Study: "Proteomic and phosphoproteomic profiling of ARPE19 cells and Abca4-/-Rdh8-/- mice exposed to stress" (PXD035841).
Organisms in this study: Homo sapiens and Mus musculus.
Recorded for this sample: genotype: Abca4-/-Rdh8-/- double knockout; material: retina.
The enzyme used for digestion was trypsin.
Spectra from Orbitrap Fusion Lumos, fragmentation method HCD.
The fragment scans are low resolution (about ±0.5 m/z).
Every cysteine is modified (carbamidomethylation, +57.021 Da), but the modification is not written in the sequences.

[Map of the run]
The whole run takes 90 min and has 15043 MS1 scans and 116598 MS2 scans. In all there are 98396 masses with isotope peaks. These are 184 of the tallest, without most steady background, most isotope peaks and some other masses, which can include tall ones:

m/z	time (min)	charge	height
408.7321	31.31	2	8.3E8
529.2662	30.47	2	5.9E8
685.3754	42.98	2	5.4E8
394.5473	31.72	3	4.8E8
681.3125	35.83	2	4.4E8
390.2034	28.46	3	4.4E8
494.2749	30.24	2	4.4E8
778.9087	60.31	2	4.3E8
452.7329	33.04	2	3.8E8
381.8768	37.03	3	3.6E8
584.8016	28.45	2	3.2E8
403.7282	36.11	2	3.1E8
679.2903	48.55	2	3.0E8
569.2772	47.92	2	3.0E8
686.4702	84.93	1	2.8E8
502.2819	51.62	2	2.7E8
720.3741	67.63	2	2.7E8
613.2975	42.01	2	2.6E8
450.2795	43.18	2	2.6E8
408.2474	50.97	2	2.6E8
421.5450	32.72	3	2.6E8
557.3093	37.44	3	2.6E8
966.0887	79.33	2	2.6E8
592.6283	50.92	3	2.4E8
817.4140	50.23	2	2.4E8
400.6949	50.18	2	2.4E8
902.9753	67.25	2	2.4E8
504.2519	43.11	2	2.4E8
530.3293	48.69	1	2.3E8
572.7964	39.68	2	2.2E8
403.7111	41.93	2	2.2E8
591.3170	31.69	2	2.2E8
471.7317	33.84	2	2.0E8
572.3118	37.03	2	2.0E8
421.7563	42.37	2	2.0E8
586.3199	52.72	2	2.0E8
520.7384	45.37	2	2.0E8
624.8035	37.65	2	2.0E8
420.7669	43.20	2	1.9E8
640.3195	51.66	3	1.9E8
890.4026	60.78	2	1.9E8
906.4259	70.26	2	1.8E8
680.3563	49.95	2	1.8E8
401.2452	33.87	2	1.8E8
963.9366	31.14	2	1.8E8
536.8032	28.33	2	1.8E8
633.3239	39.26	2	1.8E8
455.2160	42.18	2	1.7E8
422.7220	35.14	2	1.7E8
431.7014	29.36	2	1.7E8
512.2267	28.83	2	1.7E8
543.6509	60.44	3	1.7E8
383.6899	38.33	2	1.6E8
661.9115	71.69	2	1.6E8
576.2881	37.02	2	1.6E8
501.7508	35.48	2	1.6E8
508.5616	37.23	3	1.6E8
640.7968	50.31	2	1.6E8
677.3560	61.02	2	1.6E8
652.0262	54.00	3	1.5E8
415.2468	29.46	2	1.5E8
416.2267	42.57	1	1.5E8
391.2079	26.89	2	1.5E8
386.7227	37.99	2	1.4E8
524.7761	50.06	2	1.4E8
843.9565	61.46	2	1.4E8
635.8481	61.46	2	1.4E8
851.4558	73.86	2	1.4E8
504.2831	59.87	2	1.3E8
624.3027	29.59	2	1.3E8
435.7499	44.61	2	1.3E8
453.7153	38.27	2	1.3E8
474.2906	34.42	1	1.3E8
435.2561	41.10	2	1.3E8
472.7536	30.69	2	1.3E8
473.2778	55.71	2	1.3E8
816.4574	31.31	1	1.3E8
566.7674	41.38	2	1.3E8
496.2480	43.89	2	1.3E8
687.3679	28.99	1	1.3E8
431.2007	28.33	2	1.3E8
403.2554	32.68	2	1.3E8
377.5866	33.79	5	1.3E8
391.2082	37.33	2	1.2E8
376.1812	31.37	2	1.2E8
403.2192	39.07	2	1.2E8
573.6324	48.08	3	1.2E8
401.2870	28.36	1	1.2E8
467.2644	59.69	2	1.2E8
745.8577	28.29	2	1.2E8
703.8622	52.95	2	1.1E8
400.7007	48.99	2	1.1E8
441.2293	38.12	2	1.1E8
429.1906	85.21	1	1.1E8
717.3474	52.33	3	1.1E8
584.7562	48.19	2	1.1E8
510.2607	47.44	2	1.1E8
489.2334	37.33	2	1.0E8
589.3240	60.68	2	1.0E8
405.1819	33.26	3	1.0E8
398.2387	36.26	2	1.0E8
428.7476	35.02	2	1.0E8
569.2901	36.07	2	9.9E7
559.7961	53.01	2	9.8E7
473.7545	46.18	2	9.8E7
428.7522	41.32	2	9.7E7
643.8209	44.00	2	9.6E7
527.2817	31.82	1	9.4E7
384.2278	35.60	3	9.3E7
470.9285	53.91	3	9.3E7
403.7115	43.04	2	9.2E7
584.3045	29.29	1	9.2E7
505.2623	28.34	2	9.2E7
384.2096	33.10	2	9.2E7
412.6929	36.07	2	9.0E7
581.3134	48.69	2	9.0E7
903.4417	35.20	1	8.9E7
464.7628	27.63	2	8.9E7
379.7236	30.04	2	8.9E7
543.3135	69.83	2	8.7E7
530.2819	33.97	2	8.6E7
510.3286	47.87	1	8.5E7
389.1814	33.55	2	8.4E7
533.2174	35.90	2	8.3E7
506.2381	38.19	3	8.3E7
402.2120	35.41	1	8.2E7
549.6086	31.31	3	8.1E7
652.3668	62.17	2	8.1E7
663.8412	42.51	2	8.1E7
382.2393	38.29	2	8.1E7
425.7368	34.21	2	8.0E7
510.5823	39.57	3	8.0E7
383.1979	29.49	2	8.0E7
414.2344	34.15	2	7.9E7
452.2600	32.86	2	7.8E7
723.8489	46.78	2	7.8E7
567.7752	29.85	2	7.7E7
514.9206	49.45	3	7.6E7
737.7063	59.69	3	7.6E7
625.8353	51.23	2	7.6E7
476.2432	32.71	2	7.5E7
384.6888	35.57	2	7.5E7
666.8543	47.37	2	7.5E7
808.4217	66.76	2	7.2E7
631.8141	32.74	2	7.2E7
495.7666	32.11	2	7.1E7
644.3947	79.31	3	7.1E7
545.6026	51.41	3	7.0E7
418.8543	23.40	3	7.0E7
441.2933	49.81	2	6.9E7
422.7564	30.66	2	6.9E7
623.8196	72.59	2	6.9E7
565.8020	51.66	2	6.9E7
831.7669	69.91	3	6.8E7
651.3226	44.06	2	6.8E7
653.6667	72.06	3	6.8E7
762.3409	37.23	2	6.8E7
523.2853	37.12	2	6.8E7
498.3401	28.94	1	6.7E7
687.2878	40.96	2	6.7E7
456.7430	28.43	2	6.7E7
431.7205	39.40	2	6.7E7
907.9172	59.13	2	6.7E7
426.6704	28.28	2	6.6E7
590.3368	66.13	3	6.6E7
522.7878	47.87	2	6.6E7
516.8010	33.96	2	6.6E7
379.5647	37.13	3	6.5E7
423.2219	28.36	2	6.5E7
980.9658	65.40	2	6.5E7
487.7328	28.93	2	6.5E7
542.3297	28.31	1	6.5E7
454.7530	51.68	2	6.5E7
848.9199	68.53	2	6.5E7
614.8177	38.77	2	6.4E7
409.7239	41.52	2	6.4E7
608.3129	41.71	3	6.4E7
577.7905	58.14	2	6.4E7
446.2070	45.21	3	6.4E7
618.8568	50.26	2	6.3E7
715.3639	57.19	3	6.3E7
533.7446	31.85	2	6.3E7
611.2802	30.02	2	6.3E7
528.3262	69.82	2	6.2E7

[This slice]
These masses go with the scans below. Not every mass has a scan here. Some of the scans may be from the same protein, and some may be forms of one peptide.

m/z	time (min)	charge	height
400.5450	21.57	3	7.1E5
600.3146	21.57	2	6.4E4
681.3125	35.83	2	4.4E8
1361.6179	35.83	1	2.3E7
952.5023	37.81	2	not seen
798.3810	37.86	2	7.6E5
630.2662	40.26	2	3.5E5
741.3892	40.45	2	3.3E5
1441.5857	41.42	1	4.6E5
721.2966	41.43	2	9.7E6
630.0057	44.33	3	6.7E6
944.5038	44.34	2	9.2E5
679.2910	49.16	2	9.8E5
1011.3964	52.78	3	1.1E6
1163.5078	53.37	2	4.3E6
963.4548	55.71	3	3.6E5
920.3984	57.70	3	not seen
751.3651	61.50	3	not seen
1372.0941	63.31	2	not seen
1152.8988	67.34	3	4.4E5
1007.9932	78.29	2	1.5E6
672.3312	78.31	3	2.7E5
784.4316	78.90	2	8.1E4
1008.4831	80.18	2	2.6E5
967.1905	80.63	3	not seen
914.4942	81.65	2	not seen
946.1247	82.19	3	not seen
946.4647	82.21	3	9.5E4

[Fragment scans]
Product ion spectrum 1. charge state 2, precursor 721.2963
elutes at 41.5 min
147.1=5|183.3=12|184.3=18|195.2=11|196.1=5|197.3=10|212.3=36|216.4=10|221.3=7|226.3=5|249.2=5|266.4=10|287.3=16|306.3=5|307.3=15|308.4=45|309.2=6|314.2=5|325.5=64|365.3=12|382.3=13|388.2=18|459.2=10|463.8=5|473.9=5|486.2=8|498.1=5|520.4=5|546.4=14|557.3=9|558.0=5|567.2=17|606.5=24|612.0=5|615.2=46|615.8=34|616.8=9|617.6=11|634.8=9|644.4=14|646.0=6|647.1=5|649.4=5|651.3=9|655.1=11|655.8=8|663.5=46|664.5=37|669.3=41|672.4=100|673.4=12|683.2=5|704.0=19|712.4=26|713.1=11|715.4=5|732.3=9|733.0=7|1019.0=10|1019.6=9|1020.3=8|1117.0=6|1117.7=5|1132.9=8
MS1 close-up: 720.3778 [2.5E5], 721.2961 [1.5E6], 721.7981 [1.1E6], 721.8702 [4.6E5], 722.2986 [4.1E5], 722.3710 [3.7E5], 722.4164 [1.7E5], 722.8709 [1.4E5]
Labelled peaks:
ion	m/z
prec-H3PO4(2+)	672.4
b3	325.5
b3-NH3	308.4
b2	212.3
y12(2+)	615.8
prec-H2O(2+)	712.4
y4-H3PO4	388.2
a2	184.3
y3-H3PO4	287.3
b3-H2O	307.3
y6-H3PO4	546.4
y6	644.4
b4	382.3
b4-NH3	365.3
b2-NH3	195.2
y7-H3PO4	617.6
y2-H3PO4	216.4
y5-H3PO4	459.2
y8-H3PO4	732.3
y11-H3PO4	1019.6
y5	557.3
y4	486.2
y11	1117.7
y7	715.4
y1	147.1
y2	314.2
Match: NPLGDDDASATAS[+79.9663]K - high, 98%

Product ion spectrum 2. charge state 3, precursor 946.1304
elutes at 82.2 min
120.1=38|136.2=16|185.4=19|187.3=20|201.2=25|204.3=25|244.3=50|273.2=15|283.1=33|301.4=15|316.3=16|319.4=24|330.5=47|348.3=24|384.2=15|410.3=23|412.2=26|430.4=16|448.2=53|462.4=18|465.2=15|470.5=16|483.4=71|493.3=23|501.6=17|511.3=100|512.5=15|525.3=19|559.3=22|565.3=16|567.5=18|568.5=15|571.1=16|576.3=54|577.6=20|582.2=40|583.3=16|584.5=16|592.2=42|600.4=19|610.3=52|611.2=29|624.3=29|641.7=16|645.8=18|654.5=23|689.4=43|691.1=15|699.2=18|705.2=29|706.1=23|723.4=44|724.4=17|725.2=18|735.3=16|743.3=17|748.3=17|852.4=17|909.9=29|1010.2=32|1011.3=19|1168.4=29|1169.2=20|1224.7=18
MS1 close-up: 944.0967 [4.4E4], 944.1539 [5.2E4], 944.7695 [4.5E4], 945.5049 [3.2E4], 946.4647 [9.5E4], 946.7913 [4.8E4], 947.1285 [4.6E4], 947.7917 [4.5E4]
Labelled peaks:
ion	m/z
b4	511.3
y5	576.3
y4	448.2
b5	610.3
b6	723.4
y6	689.4
imm. F	120.1
y2	204.3
b2	201.2
y3	319.4
b3	348.3
b4-H2O	493.3
y5-NH3	559.3
y11	1224.7
b6 13C	724.4
y7 or b7	852.4
imm. Y	136.2
y4-H2O	430.4
b12-H2O(2+)	691.1
Match: VTFYVLENGQCSLTTITGYLQEDGK - high, 99%

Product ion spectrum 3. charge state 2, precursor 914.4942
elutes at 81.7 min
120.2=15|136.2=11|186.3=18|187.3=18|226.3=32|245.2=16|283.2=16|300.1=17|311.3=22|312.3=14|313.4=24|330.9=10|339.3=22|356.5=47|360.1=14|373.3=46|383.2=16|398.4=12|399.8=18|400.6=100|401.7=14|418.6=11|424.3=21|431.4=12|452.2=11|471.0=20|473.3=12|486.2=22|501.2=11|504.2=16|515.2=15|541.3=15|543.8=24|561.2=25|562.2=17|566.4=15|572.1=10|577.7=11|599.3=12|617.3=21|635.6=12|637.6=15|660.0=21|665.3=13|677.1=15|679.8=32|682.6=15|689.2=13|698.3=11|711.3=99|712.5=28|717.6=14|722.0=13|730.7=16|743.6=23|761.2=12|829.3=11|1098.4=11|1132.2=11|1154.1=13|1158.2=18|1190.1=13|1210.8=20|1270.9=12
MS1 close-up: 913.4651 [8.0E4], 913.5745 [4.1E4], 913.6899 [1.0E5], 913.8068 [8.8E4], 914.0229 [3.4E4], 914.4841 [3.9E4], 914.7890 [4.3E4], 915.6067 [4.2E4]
Labelled peaks:
ion	m/z
b3	373.3
b4	486.2
b5	617.3
y3-NH3	300.1
y5-NH3	515.2
b5-H2O	599.3
y11	1098.4
b7	829.3
Match: WADLMLVAPLDANTLGK - fairly high, 90%

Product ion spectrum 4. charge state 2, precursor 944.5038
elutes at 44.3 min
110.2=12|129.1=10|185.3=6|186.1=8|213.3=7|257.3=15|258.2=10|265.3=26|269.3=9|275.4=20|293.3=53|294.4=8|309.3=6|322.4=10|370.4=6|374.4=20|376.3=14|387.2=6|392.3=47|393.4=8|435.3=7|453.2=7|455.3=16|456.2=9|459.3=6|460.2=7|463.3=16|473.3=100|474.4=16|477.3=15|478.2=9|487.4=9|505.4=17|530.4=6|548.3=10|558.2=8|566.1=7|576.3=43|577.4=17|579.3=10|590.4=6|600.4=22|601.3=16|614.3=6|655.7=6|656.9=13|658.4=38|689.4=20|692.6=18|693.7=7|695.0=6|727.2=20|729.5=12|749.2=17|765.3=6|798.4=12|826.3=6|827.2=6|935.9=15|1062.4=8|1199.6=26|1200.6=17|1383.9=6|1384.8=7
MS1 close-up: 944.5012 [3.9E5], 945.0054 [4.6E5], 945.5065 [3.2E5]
Labelled peaks:
ion	m/z
y4	473.3
b2	293.3
b3	392.3
b5	576.3
y6	658.4
a2	265.3
y11	1199.6
y11(2+)	600.4
y2	275.4
b6	689.4
b3-H2O	374.4
y13(2+)	692.6
y14(2+)	749.2
b5 13C	577.4
y11 13C	1200.6
b4	505.4
y4 13C	474.4
y4-H2O	455.3
a4	477.3
y2-H2O	257.3
prec-H2O(2+)	935.9
y3	376.3
y12(2+)	656.9
imm. H	110.2
y7	729.5
a5	548.3
y1-H2O	129.1
b4-H2O	487.4
b3 13C	393.4
y10	1062.4
b5-H2O	558.2
b7	826.3
y13	1383.9
Match: EYVIALHMTTAGKPTQK - high, 99%

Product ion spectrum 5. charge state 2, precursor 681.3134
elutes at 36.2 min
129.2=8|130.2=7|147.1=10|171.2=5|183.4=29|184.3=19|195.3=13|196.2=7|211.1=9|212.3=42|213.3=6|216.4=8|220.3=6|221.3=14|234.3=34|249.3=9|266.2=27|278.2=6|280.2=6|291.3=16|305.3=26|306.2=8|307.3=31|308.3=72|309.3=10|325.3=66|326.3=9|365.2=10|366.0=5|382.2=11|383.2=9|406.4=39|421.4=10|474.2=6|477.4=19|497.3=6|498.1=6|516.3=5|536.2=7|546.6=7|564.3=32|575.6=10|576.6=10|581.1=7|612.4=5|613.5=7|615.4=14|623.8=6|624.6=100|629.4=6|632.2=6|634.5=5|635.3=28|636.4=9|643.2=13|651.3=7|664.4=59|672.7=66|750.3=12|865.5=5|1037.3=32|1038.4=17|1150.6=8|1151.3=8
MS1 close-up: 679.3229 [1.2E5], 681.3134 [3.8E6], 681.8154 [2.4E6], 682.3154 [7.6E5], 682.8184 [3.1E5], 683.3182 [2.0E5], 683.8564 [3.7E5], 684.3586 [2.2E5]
Relative to scan 1, the neutral mass is about 79.97 Da lighter. Recurring here: scan 1's b2, b3, b4 and y1. Shifted by that mass: scan 1's y2 to 234.3, y4 to 406.4, y5 to 477.4, y6 to 564.3, y7 to 635.3.
Labelled peaks:
ion	m/z
y13(2+)	624.6
b3-NH3	308.3
prec-H2O(2+)	672.7
b3	325.3
b2	212.3
y4	406.4
y2	234.3
y11	1037.3
y6	564.3
b3-H2O	307.3
y7	635.3
y3	305.3
y5	477.4
y11 13C	1038.4
b2-NH3	195.3
y8	750.3
b4	382.2
y1	147.1
b4-NH3	365.2
y7 13C	636.4
y1-H2O	129.2
y12	1150.6
b5	497.3
b6	612.4
y9	865.5
Match: NPLGDDDASATASK - high, 99%

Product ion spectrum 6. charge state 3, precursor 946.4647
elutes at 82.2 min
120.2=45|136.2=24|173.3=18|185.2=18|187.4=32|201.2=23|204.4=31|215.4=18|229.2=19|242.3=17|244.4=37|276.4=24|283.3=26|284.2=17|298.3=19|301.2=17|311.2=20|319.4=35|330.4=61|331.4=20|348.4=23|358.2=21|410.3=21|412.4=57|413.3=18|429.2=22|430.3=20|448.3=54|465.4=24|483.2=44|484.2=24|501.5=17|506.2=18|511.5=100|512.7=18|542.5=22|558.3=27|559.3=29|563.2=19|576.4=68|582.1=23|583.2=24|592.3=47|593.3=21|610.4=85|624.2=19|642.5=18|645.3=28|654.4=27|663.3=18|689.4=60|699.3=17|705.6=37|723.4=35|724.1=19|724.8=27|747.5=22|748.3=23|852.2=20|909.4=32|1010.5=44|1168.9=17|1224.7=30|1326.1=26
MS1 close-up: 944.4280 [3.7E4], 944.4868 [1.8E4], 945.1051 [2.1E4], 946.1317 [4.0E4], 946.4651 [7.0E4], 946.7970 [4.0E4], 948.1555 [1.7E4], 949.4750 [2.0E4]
Labelled peaks:
ion	m/z
b4	511.5
b5	610.4
y5	576.4
b3-H2O	330.4
y6	689.4
y4	448.3
b5-H2O	592.3
imm. F	120.2
y9	1010.5
b6-H2O	705.6
y3	319.4
b6	723.4
y8	909.4
y2	204.4
y11	1224.7
y5-NH3	559.3
imm. Y	136.2
b2	201.2
b3	348.4
b13-H2O(2+)	747.5
b5-H2O 13C	593.3
y9(2+)	506.2
y12(2+)	663.3
a2	173.3
y3-H2O	301.2
Match: VTFYVLENGQCSLTTITGYLQEDGK as its M+1 isotope - medium, 75%; VTFYVLEN[+0.9840]GQCSLTTITGYLQEDGK - very low, 20%

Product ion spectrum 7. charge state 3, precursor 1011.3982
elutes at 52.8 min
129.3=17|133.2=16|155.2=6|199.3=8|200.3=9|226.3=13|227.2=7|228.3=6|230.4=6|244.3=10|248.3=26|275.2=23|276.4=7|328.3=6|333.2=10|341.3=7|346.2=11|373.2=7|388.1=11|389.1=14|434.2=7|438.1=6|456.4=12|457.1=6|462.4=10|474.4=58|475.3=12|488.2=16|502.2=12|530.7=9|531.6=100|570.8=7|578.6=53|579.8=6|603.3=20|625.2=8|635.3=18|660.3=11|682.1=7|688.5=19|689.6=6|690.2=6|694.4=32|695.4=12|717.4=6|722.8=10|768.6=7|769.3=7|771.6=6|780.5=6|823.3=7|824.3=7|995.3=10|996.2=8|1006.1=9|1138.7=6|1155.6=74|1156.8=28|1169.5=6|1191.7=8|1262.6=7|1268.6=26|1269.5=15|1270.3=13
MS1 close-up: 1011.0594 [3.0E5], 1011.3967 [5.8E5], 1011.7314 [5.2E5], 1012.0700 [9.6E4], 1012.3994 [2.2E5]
Labelled peaks:
ion	m/z
y5	531.6
y10	1155.6
y4	474.4
y10(2+)	578.6
y6	694.4
y11	1268.6
y2	248.3
b5	603.3
y1-H2O	129.3
b4	488.2
y11 13C	1269.5
b2-H2O	226.3
y6 13C	695.4
y4 13C	475.3
y4-H2O	456.4
b6	660.3
b2	244.3
y9	995.3
b11	1191.7
b12	1262.6
y7	823.3
b3	373.2
b7	717.4
b21(2+)	1169.5
Match: DKEDDGGEDDDANCNLICGDEYGPETK as its M+1 isotope - fairly high, 85%

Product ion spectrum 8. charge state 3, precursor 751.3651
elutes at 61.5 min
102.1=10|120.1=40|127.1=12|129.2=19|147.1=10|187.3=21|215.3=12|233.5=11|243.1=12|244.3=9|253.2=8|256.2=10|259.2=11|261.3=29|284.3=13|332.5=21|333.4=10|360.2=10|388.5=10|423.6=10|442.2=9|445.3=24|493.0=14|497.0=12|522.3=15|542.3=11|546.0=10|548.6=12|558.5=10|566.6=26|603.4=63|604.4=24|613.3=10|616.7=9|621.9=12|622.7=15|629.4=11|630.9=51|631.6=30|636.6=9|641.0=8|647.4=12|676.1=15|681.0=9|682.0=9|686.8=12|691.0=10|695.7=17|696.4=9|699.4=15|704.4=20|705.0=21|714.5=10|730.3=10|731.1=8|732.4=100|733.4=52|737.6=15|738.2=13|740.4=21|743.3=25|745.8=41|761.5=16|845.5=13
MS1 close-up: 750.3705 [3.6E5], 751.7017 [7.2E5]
Labelled peaks: none made
Match: unidentified

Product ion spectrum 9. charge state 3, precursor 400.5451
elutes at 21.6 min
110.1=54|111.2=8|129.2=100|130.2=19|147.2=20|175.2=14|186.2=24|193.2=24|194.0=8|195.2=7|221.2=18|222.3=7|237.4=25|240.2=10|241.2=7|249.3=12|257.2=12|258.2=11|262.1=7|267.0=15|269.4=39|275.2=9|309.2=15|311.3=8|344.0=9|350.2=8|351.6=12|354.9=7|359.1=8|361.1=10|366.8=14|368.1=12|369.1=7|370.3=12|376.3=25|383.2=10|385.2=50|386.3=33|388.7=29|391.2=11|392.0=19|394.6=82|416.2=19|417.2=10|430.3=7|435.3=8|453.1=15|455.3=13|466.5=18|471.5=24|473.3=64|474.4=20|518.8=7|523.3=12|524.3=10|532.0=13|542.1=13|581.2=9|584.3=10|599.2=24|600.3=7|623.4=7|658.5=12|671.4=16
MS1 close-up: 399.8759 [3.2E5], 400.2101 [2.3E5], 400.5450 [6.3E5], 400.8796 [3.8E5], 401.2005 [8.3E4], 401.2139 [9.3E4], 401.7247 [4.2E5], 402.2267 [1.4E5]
Compared with scan 4, this peptide measures about 688.38 Da lighter. The peaks in common include scan 4's y2, y3, y4 and y6.
Labelled peaks:
ion	m/z
y1-H2O	129.2
prec-H2O(3+)	394.6
y4	473.3
imm. H	110.1
b2	269.4
y3	376.3
b6	599.2
y4 13C	474.4
y1	147.2
y9(2+)	466.5
y10(2+)	532.0
y6	658.5
b3	370.3
y2-H2O	257.2
y2	275.2
y9(3+)	311.3
b6 13C	600.3
Match: HMTTAGKPTQK - high, 99%

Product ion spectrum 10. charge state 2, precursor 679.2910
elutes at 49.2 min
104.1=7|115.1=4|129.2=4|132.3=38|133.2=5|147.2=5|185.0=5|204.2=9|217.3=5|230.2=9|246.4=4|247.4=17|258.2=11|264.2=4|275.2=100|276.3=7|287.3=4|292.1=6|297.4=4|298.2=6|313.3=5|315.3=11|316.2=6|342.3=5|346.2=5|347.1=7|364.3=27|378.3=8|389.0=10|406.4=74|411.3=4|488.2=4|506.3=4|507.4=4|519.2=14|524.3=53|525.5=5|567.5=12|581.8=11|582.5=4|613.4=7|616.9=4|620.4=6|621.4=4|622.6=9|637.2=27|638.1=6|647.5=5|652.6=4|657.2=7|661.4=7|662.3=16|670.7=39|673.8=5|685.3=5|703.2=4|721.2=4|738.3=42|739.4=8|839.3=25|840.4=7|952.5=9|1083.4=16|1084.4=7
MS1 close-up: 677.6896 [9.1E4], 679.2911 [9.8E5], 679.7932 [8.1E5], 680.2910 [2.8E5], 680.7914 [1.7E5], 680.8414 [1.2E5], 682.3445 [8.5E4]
Labelled peaks:
ion	m/z
b2	275.2
b3	406.4
y4	524.3
y6	738.3
prec-H2O(2+)	670.7
y5	637.2
y3	364.3
y7	839.3
y9	1083.4
b4	519.2
b2-NH3	258.2
b3-NH3	389.0
y8	952.5
y2	204.2
y10(2+)	622.6
y6 13C	739.4
imm. M	104.1
y9 13C	1084.4
y7 13C	840.4
y3-NH3	347.1
y5 13C	638.1
y4 13C	525.5
y3-H2O	346.2
y1	147.2
b6-H2O	703.2
y4-H2O	506.3
Match: NCMLTTLCCGK - medium, 65%; NCMLTTICCGK - very low, 30%

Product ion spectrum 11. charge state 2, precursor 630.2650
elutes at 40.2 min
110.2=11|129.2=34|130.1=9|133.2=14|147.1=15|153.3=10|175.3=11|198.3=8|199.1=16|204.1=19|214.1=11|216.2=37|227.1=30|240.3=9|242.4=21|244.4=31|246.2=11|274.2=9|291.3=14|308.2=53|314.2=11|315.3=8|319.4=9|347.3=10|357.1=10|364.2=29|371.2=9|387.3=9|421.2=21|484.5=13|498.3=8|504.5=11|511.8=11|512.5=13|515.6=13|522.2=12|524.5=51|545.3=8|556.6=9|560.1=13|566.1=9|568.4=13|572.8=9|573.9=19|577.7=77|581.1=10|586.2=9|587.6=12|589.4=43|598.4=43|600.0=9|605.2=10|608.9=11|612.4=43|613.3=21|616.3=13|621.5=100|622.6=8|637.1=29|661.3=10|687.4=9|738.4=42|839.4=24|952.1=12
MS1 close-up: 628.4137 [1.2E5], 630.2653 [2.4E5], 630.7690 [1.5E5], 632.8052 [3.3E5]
Labelled peaks:
ion	m/z
prec-H2O(2+)	621.5
b2	308.2
y4	524.5
y6	738.4
y1-H2O	129.2
y5	637.1
y3	364.2
y7	839.4
b3	421.2
y2	204.1
y1	147.1
b4	522.2
b5-H2O	605.2
y5(2+)	319.4
Match: CM[+15.9949]LTTLCCGK - medium, 65%; CM[+15.9949]LTTICCGK - very low, 30%

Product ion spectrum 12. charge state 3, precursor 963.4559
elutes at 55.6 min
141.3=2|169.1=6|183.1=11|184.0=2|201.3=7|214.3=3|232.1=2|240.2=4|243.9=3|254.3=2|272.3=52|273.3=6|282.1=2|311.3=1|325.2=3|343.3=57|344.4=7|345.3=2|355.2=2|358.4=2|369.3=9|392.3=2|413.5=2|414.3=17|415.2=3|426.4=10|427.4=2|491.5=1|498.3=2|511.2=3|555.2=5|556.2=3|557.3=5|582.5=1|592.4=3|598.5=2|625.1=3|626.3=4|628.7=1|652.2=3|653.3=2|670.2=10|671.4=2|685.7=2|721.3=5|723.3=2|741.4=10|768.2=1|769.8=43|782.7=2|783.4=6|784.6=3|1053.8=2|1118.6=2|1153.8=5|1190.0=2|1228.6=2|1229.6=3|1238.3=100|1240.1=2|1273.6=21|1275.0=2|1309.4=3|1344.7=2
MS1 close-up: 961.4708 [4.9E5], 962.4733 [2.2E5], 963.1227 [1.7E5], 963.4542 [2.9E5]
Labelled peaks:
ion	m/z
y2	272.3
y14(2+) or y22(3+)	769.8
y4	426.4
y5	557.3
y22(2+)	1153.8
y4 13C	427.4
y2-H2O	254.3
Match: [+43.0058]-SAAAAPAAEGEDAPVPPSSEKEPEMPGPR - very low, 35%

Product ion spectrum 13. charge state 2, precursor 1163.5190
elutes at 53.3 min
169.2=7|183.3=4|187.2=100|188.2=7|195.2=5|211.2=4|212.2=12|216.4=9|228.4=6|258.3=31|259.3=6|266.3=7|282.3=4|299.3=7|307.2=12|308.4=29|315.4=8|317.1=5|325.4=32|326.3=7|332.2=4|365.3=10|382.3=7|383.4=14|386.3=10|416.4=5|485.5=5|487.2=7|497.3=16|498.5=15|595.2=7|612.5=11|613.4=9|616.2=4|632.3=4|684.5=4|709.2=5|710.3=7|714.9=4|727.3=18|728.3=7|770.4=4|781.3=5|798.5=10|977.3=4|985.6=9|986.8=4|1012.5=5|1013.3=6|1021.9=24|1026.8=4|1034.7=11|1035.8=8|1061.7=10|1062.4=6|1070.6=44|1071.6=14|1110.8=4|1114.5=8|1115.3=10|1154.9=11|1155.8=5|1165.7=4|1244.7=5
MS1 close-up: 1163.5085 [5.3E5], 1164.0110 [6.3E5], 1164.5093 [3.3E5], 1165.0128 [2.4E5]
Labelled peaks:
ion	m/z
y2	187.2
b3	325.4
y3	258.3
b7	727.3
b5	497.3
b2	212.2
b3-H2O	307.2
prec-H2O(2+)	1154.9
b6	612.5
b21-H2O(2+)	1061.7
b8	798.5
b4-NH3	365.3
b19(2+)	985.6
b7-NH3	710.3
b4	382.3
b7 13C	728.3
y2-H2O	169.2
b6-NH3	595.2
y5	485.5
b8-NH3	781.3
b2-NH3	195.2
a8	770.4
Match: NPLGDDDASATASKTETS[+79.9663]QVAPA - low, 40%; NPLGDDDASATAS[+79.9663]KTETSQVAPA - very low, 20%; NPLGDDDASATASKTET[+79.9663]SQVAPA - very low, 10%; NPLGDDDASATASKT[+79.9663]ETSQVAPA - very low, 10%

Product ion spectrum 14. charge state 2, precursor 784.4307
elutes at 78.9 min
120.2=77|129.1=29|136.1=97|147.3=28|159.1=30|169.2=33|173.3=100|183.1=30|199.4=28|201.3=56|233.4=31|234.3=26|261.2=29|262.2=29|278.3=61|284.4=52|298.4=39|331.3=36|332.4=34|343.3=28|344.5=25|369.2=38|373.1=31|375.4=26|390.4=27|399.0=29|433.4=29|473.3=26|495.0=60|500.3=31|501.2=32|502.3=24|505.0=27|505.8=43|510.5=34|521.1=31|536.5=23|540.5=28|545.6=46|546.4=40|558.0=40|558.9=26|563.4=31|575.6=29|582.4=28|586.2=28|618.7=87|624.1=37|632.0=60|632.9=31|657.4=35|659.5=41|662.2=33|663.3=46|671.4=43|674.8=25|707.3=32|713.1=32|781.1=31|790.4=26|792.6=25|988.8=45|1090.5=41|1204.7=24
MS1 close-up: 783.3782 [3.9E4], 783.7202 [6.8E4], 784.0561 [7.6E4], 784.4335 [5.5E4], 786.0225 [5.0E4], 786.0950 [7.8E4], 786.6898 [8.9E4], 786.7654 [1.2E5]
Labelled peaks:
ion	m/z
a2	173.3
imm. Y	136.1
y5	618.7
b2	201.3
b5	575.6
y2	261.2
y1	147.3
b6	674.8
y10	1204.7
Match: SIYNPVIYIMLNK - high, 99%

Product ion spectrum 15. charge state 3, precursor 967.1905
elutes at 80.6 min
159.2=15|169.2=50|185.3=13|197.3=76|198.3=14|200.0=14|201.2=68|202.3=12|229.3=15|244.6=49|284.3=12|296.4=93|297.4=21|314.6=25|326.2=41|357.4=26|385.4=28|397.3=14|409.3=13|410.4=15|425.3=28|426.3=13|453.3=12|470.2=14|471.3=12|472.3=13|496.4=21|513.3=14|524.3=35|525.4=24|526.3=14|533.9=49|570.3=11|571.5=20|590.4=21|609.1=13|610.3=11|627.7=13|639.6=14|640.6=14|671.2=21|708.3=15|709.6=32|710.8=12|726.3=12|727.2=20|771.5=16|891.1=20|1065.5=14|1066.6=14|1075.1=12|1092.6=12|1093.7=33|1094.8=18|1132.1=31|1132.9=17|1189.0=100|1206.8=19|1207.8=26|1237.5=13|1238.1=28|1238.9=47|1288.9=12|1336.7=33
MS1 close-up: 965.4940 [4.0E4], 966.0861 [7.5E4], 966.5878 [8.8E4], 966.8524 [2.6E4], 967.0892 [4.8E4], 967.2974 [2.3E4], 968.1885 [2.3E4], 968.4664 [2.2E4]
Labelled peaks:
ion	m/z
a2	201.2
b3	326.2
b5	524.3
y20(2+)	1132.1
b4	425.3
y22(2+)	1238.1
y5	671.2
y24(3+)	891.1
imm. W	159.2
a4	397.3
y9	1065.5
y2	284.3
Match: DIPVVIDADGLWLVAQQPALIHSYHK as its M+1 isotope - low, 45%; DIPVVIDADGLWLVAQ[+0.9840]QPALIHSYHK - very low, 15%; DIPVVIDADGLWLVAQQ[+0.9840]PALIHSYHK - very low, 10%

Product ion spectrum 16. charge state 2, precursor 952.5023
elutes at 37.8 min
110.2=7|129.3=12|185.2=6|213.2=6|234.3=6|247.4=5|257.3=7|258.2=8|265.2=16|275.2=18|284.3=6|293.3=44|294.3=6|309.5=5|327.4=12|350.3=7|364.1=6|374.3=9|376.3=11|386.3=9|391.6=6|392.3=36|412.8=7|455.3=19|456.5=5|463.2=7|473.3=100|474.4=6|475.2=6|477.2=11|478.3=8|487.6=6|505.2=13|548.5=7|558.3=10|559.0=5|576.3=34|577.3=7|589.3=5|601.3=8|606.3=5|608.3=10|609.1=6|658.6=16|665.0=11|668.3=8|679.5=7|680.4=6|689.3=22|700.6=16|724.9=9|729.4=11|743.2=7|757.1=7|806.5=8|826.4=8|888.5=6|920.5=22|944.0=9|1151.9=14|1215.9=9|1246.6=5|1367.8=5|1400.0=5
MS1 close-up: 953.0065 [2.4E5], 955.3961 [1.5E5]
Compared with scan 4, the neutral mass is about 16.00 Da heavier. Shared peaks include scan 4's b4, b5, b6, b7, y3, y4, y6 and y7. Moved by the same mass, divided by the ion's charge: that scan's y11 to 1215.9, y11(2+) to 608.3, y12(2+) to 665.0, y13(2+) to 700.6, y14(2+) to 757.1.
Labelled peaks:
ion	m/z
y4	473.3
b2	293.3
b3	392.3
b5	576.3
b6	689.3
y4-H2O	455.3
y2 or b2-H2O	275.2
a2	265.2
y6	658.6
y13(2+)	700.6
b4	505.2
y12(2+)	665.0
a4	477.2
y7	729.4
y3	376.3
b5-H2O	558.3
y11(2+)	608.3
y11	1215.9
b3-H2O	374.3
y2-NH3	258.2
y5	601.3
y15(2+) or b15-H2O(2+)	806.5
b7	826.4
y14(2+)	757.1
b5 13C	577.3
a5	548.5
y2-H2O	257.3
imm. H	110.2
a3	364.1
y4 13C	474.4
b11	1246.6
Match: EYVIALHM[+15.9949]TTAGKPTQK - high, 99%

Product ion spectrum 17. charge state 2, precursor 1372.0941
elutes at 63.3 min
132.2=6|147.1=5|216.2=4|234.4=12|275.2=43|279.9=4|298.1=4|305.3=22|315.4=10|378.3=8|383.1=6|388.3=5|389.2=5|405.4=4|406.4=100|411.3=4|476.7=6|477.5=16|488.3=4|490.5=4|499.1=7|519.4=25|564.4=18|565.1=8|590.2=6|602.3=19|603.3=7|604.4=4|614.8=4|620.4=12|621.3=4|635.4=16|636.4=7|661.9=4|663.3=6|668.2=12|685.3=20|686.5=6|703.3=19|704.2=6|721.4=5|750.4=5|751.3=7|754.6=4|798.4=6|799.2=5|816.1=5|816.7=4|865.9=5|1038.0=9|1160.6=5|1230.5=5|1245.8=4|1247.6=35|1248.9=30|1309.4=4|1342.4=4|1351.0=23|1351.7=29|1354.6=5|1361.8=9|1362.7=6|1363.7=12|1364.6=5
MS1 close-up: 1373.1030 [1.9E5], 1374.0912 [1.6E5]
Labelled peaks: none made
Match: unassigned

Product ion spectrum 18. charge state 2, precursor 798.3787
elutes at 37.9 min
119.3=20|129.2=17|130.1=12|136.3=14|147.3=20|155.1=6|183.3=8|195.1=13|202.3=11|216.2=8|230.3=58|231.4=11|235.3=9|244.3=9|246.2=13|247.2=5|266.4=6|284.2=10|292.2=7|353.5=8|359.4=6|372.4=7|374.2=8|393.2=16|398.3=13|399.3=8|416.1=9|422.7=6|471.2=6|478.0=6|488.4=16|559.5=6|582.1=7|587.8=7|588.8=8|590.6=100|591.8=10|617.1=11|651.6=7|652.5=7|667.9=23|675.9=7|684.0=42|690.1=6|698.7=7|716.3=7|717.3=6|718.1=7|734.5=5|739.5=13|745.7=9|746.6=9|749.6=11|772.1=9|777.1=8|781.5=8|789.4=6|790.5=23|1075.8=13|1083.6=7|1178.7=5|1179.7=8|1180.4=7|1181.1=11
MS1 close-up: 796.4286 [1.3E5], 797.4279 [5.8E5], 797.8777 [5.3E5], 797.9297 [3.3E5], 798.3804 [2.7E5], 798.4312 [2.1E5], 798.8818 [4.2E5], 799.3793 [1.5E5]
Labelled peaks:
ion	m/z
b2	230.3
y11(2+)	684.0
y1	147.3
y1-H2O	129.2
y4	488.4
b3	393.2
imm. Y	136.3
y2	246.2
y9	1075.8
a2	202.3
y5	651.6
prec-H2O(2+)	789.4
y3	359.4
Match: TQYQGDN[+0.9840]HYELVK - low, 45%; TQYQGDNHYELVK as its M+1 isotope - very low, 20%

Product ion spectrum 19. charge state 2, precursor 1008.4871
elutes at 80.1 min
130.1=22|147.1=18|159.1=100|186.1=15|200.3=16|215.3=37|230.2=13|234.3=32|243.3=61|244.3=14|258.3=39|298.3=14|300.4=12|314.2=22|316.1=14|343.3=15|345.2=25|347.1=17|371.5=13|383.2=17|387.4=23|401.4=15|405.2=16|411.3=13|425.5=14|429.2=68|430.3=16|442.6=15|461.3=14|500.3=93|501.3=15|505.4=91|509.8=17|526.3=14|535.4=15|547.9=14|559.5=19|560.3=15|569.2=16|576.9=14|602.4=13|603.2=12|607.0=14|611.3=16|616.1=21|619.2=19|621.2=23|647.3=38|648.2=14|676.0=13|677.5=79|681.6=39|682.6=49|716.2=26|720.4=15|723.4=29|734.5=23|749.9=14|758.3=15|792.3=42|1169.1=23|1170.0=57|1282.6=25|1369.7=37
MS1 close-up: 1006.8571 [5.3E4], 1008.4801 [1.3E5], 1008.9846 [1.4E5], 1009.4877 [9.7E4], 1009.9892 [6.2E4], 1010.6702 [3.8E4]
Labelled peaks:
ion	m/z
imm. W	159.1
b4	500.3
y5	505.4
y7	677.5
b3	429.2
b2	243.3
y8	792.3
b5	647.3
a2	215.3
y13	1369.7
y2	234.3
y12	1282.6
b6	734.5
y1-NH3	130.1
y1	147.1
y3	347.1
b3 13C	430.3
a3	401.4
b4 13C	501.3
b5 13C	648.2
y6-H2O	602.4
b3-H2O	411.3
Match: LEWAFSLYDVDGN[+0.9840]GTISK - fairly high, 90%

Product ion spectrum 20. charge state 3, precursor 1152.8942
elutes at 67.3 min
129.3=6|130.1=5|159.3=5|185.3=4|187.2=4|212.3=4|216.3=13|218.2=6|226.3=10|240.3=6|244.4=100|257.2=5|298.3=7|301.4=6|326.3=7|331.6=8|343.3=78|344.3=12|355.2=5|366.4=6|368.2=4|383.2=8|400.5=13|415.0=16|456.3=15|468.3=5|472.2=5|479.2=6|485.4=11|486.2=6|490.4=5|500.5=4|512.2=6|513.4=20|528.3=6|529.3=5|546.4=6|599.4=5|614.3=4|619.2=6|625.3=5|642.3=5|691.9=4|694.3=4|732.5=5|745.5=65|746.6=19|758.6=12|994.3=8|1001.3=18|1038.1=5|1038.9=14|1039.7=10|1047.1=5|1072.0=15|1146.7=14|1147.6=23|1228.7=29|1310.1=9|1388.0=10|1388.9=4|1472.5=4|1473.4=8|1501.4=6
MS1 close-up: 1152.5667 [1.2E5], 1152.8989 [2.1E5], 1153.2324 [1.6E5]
Labelled peaks:
ion	m/z
b2	244.4
b3	343.3
y7	745.5
y22(2+)	1228.7
b5	513.4
y7 13C	746.6
b4	456.3
y29(3+)	1072.0
y28(3+)	1038.9
b10-H2O	1146.7
a2	216.3
y14(2+)	758.6
a5	485.4
b2-H2O	226.3
y13	1388.0
y23(2+)	1310.1
y1-H2O	129.3
y2	218.2
y27(2+)	1501.4
imm. W	159.3
y13 13C	1388.9
Match: GWVLGPNNYYSFASQQQ[+0.9840]KPEDSTIPSTELAK - very low, 30%; GWVLGPNNYYSFASQQ[+0.9840]QKPEDSTIPSTELAK - very low, 25%; GWVLGPNNYYSFASQ[+0.9840]QQKPEDSTIPSTELAK - very low, 25%

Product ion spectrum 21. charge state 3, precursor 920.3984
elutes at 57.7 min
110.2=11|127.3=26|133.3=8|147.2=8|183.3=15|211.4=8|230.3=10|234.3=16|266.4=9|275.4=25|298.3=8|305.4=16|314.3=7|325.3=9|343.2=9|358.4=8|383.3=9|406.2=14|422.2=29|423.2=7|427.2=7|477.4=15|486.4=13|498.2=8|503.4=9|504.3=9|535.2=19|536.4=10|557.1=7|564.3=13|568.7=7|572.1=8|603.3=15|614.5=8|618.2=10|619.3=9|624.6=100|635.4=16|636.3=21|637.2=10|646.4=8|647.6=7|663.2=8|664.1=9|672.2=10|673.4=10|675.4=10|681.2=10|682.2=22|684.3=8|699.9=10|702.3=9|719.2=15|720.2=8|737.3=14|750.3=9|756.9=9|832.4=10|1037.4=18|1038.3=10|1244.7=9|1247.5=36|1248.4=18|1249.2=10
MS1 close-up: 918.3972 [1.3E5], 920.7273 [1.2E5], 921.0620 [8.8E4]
Compared with scan 5, the neutral mass is about 1397.56 Da heavier. The peaks in common include that scan's y3, y4, y5, y6, y7, y8, y11 and y13(2+).
Labelled peaks:
ion	m/z
y13(2+)	624.6
y13	1247.5
b3	422.2
b5	636.3
b4	535.2
y11	1037.4
y13 13C	1248.4
y3	305.4
y7	635.4
y2	234.3
y5	477.4
b6-H2O	719.2
b6	737.3
y4	406.2
y6	564.3
y11 13C	1038.3
b11(2+)	699.9
b5-H2O or y7-NH3	618.2
b7-H2O	832.4
b5 13C	637.2
y8	750.3
b12(2+)	756.9
y1	147.2
b3 13C	423.2
Match: NCM[+15.9949]LTTLCCGK[+43.0058]NPLGDDDASATASK - fairly high, 90%

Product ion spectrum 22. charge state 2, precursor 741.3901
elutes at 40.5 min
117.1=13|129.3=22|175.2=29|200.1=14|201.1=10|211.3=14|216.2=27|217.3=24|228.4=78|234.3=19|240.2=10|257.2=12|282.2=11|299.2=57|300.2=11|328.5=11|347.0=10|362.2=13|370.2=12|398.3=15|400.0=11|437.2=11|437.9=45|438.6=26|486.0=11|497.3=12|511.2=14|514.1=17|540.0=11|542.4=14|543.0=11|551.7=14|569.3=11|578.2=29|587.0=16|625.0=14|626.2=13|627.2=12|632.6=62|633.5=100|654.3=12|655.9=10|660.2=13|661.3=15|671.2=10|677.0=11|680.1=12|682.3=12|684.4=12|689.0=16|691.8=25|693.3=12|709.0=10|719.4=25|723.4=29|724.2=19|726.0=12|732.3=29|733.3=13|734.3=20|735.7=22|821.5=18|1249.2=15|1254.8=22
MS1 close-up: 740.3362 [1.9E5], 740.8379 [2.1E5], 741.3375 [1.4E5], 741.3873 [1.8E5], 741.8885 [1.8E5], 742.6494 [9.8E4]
Labelled peaks:
ion	m/z
b2	228.4
b3	299.2
y2-H2O	216.2
y12	1254.8
y2	234.3
b4	398.3
b2-NH3	211.3
y3	362.2
b3-NH3	282.2
y10(2+)	543.0
Match: VQAVLSQHGSIQQS - high, 99%

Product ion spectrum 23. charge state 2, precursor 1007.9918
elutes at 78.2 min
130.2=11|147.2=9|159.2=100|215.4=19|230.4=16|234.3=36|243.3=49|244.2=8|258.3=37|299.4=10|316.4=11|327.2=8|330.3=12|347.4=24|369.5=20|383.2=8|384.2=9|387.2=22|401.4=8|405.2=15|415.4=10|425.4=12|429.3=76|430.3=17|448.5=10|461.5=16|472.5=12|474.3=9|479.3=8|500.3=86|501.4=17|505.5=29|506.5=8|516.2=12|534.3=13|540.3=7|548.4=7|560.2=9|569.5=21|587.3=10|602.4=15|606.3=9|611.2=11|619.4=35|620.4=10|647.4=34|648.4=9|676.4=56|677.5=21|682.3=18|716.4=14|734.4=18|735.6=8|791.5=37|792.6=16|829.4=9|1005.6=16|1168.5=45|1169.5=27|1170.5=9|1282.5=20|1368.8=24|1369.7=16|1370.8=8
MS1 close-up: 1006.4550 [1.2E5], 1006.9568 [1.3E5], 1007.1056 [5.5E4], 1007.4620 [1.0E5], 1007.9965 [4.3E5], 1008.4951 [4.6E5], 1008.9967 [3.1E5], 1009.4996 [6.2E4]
Against scan 19, this peptide measures about 0.99 Da lighter. Shared peaks include that scan's b3, b4, b5, b6, y1, y2, y3 and y5.
Labelled peaks:
ion	m/z
imm. W	159.2
b4	500.3
b3	429.3
y7	676.4
b2	243.3
y11	1168.5
y8	791.5
y2	234.3
y6	619.4
b5	647.4
y5	505.5
y11 13C	1169.5
y3	347.4
y13	1368.8
y7 13C	677.5
b6	734.4
b3 13C	430.3
b4 13C	501.4
y8 13C	792.6
y10	1005.6
y13 13C	1369.7
y6-NH3	602.4
b6-H2O	716.4
y3-NH3	330.3
y1-NH3	130.2
y6 13C	620.4
y4	448.5
b5 13C	648.4
y1	147.2
b7-H2O	829.4
y5 13C	506.5
a3	401.4
Match: LEWAFSLYDVDGNGTISK - high, 99%

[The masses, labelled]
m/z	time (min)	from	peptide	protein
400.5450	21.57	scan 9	HMTTAGKPTQK	Rcvrn
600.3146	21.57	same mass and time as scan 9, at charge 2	HMTTAGKPTQK	Rcvrn
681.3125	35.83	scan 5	NPLGDDDASATASK	Rho
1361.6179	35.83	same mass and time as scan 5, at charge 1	NPLGDDDASATASK	Rho
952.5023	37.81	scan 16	EYVIALHM[+15.9949]TTAGKPTQK	Rcvrn
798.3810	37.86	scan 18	TQYQGDN[+0.9840]HYELVK (only a guess)	Predicted gene 5938 (A2AEN9), if the peptide is right
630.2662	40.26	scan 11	CM[+15.9949]LTTLCCGK (I or L uncertain)	Rho
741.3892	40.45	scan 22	VQAVLSQHGSIQQS	Ppcdc
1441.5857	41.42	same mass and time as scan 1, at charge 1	NPLGDDDASATAS[+79.9663]K	Rho
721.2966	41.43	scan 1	NPLGDDDASATAS[+79.9663]K	Rho
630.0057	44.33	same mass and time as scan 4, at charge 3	EYVIALHMTTAGKPTQK	Rcvrn
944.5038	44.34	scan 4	EYVIALHMTTAGKPTQK	Rcvrn
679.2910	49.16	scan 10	NCMLTTLCCGK (I or L uncertain)	Rho
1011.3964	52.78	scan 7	DKEDDGGEDDDANCNLICGDEYGPETK as its M+1 isotope	Dhx9
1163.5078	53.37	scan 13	NPLGDDDASATASKTETS[+79.9663]QVAPA (site uncertain)	Rho
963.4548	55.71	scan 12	[+43.0058]-SAAAAPAAEGEDAPVPPSSEKEPEMPGPR (only a guess)	Dek, if the peptide is right
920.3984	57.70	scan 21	NCM[+15.9949]LTTLCCGK[+43.0058]NPLGDDDASATASK	Rho
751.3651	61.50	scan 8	no label	-
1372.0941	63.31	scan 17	no label	-
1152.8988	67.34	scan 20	GWVLGPNNYYSFASQQQ[+0.9840]KPEDSTIPSTELAK (only a guess)	Psmd8, if the peptide is right
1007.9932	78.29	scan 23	LEWAFSLYDVDGNGTISK	Rcvrn
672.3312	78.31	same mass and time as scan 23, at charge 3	LEWAFSLYDVDGNGTISK	Rcvrn
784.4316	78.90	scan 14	SIYNPVIYIMLNK	Rho
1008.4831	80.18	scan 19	LEWAFSLYDVDGN[+0.9840]GTISK	Rcvrn
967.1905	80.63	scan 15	DIPVVIDADGLWLVAQQPALIHSYHK as its M+1 isotope (only a guess)	Naxd, if the peptide is right
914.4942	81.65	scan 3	WADLMLVAPLDANTLGK	Ppcdc
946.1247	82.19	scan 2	VTFYVLENGQCSLTTITGYLQEDGK	Predicted gene 5938 (A2AEN9)
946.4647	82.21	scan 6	VTFYVLENGQCSLTTITGYLQEDGK as its M+1 isotope (uncertain)	Predicted gene 5938 (A2AEN9)

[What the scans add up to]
- Scans 1, 5, 10, 11, 13, 14 and 21: 6 peptides of Rhodopsin (Rho, P15409). These scans cover residues 299-311 and 315-348 of its 348 residues.
- Scans 3 and 22: 2 peptides of Phosphopantothenoylcysteine decarboxylase (Ppcdc, Q8BZB2). These scans cover residues 94-110 and 191-204 of its 204 residues.
- Scans 4, 9, 16, 19 and 23: 3 peptides of Recoverin (Rcvrn, P34057). These scans cover residues 85-119 of its 202 residues.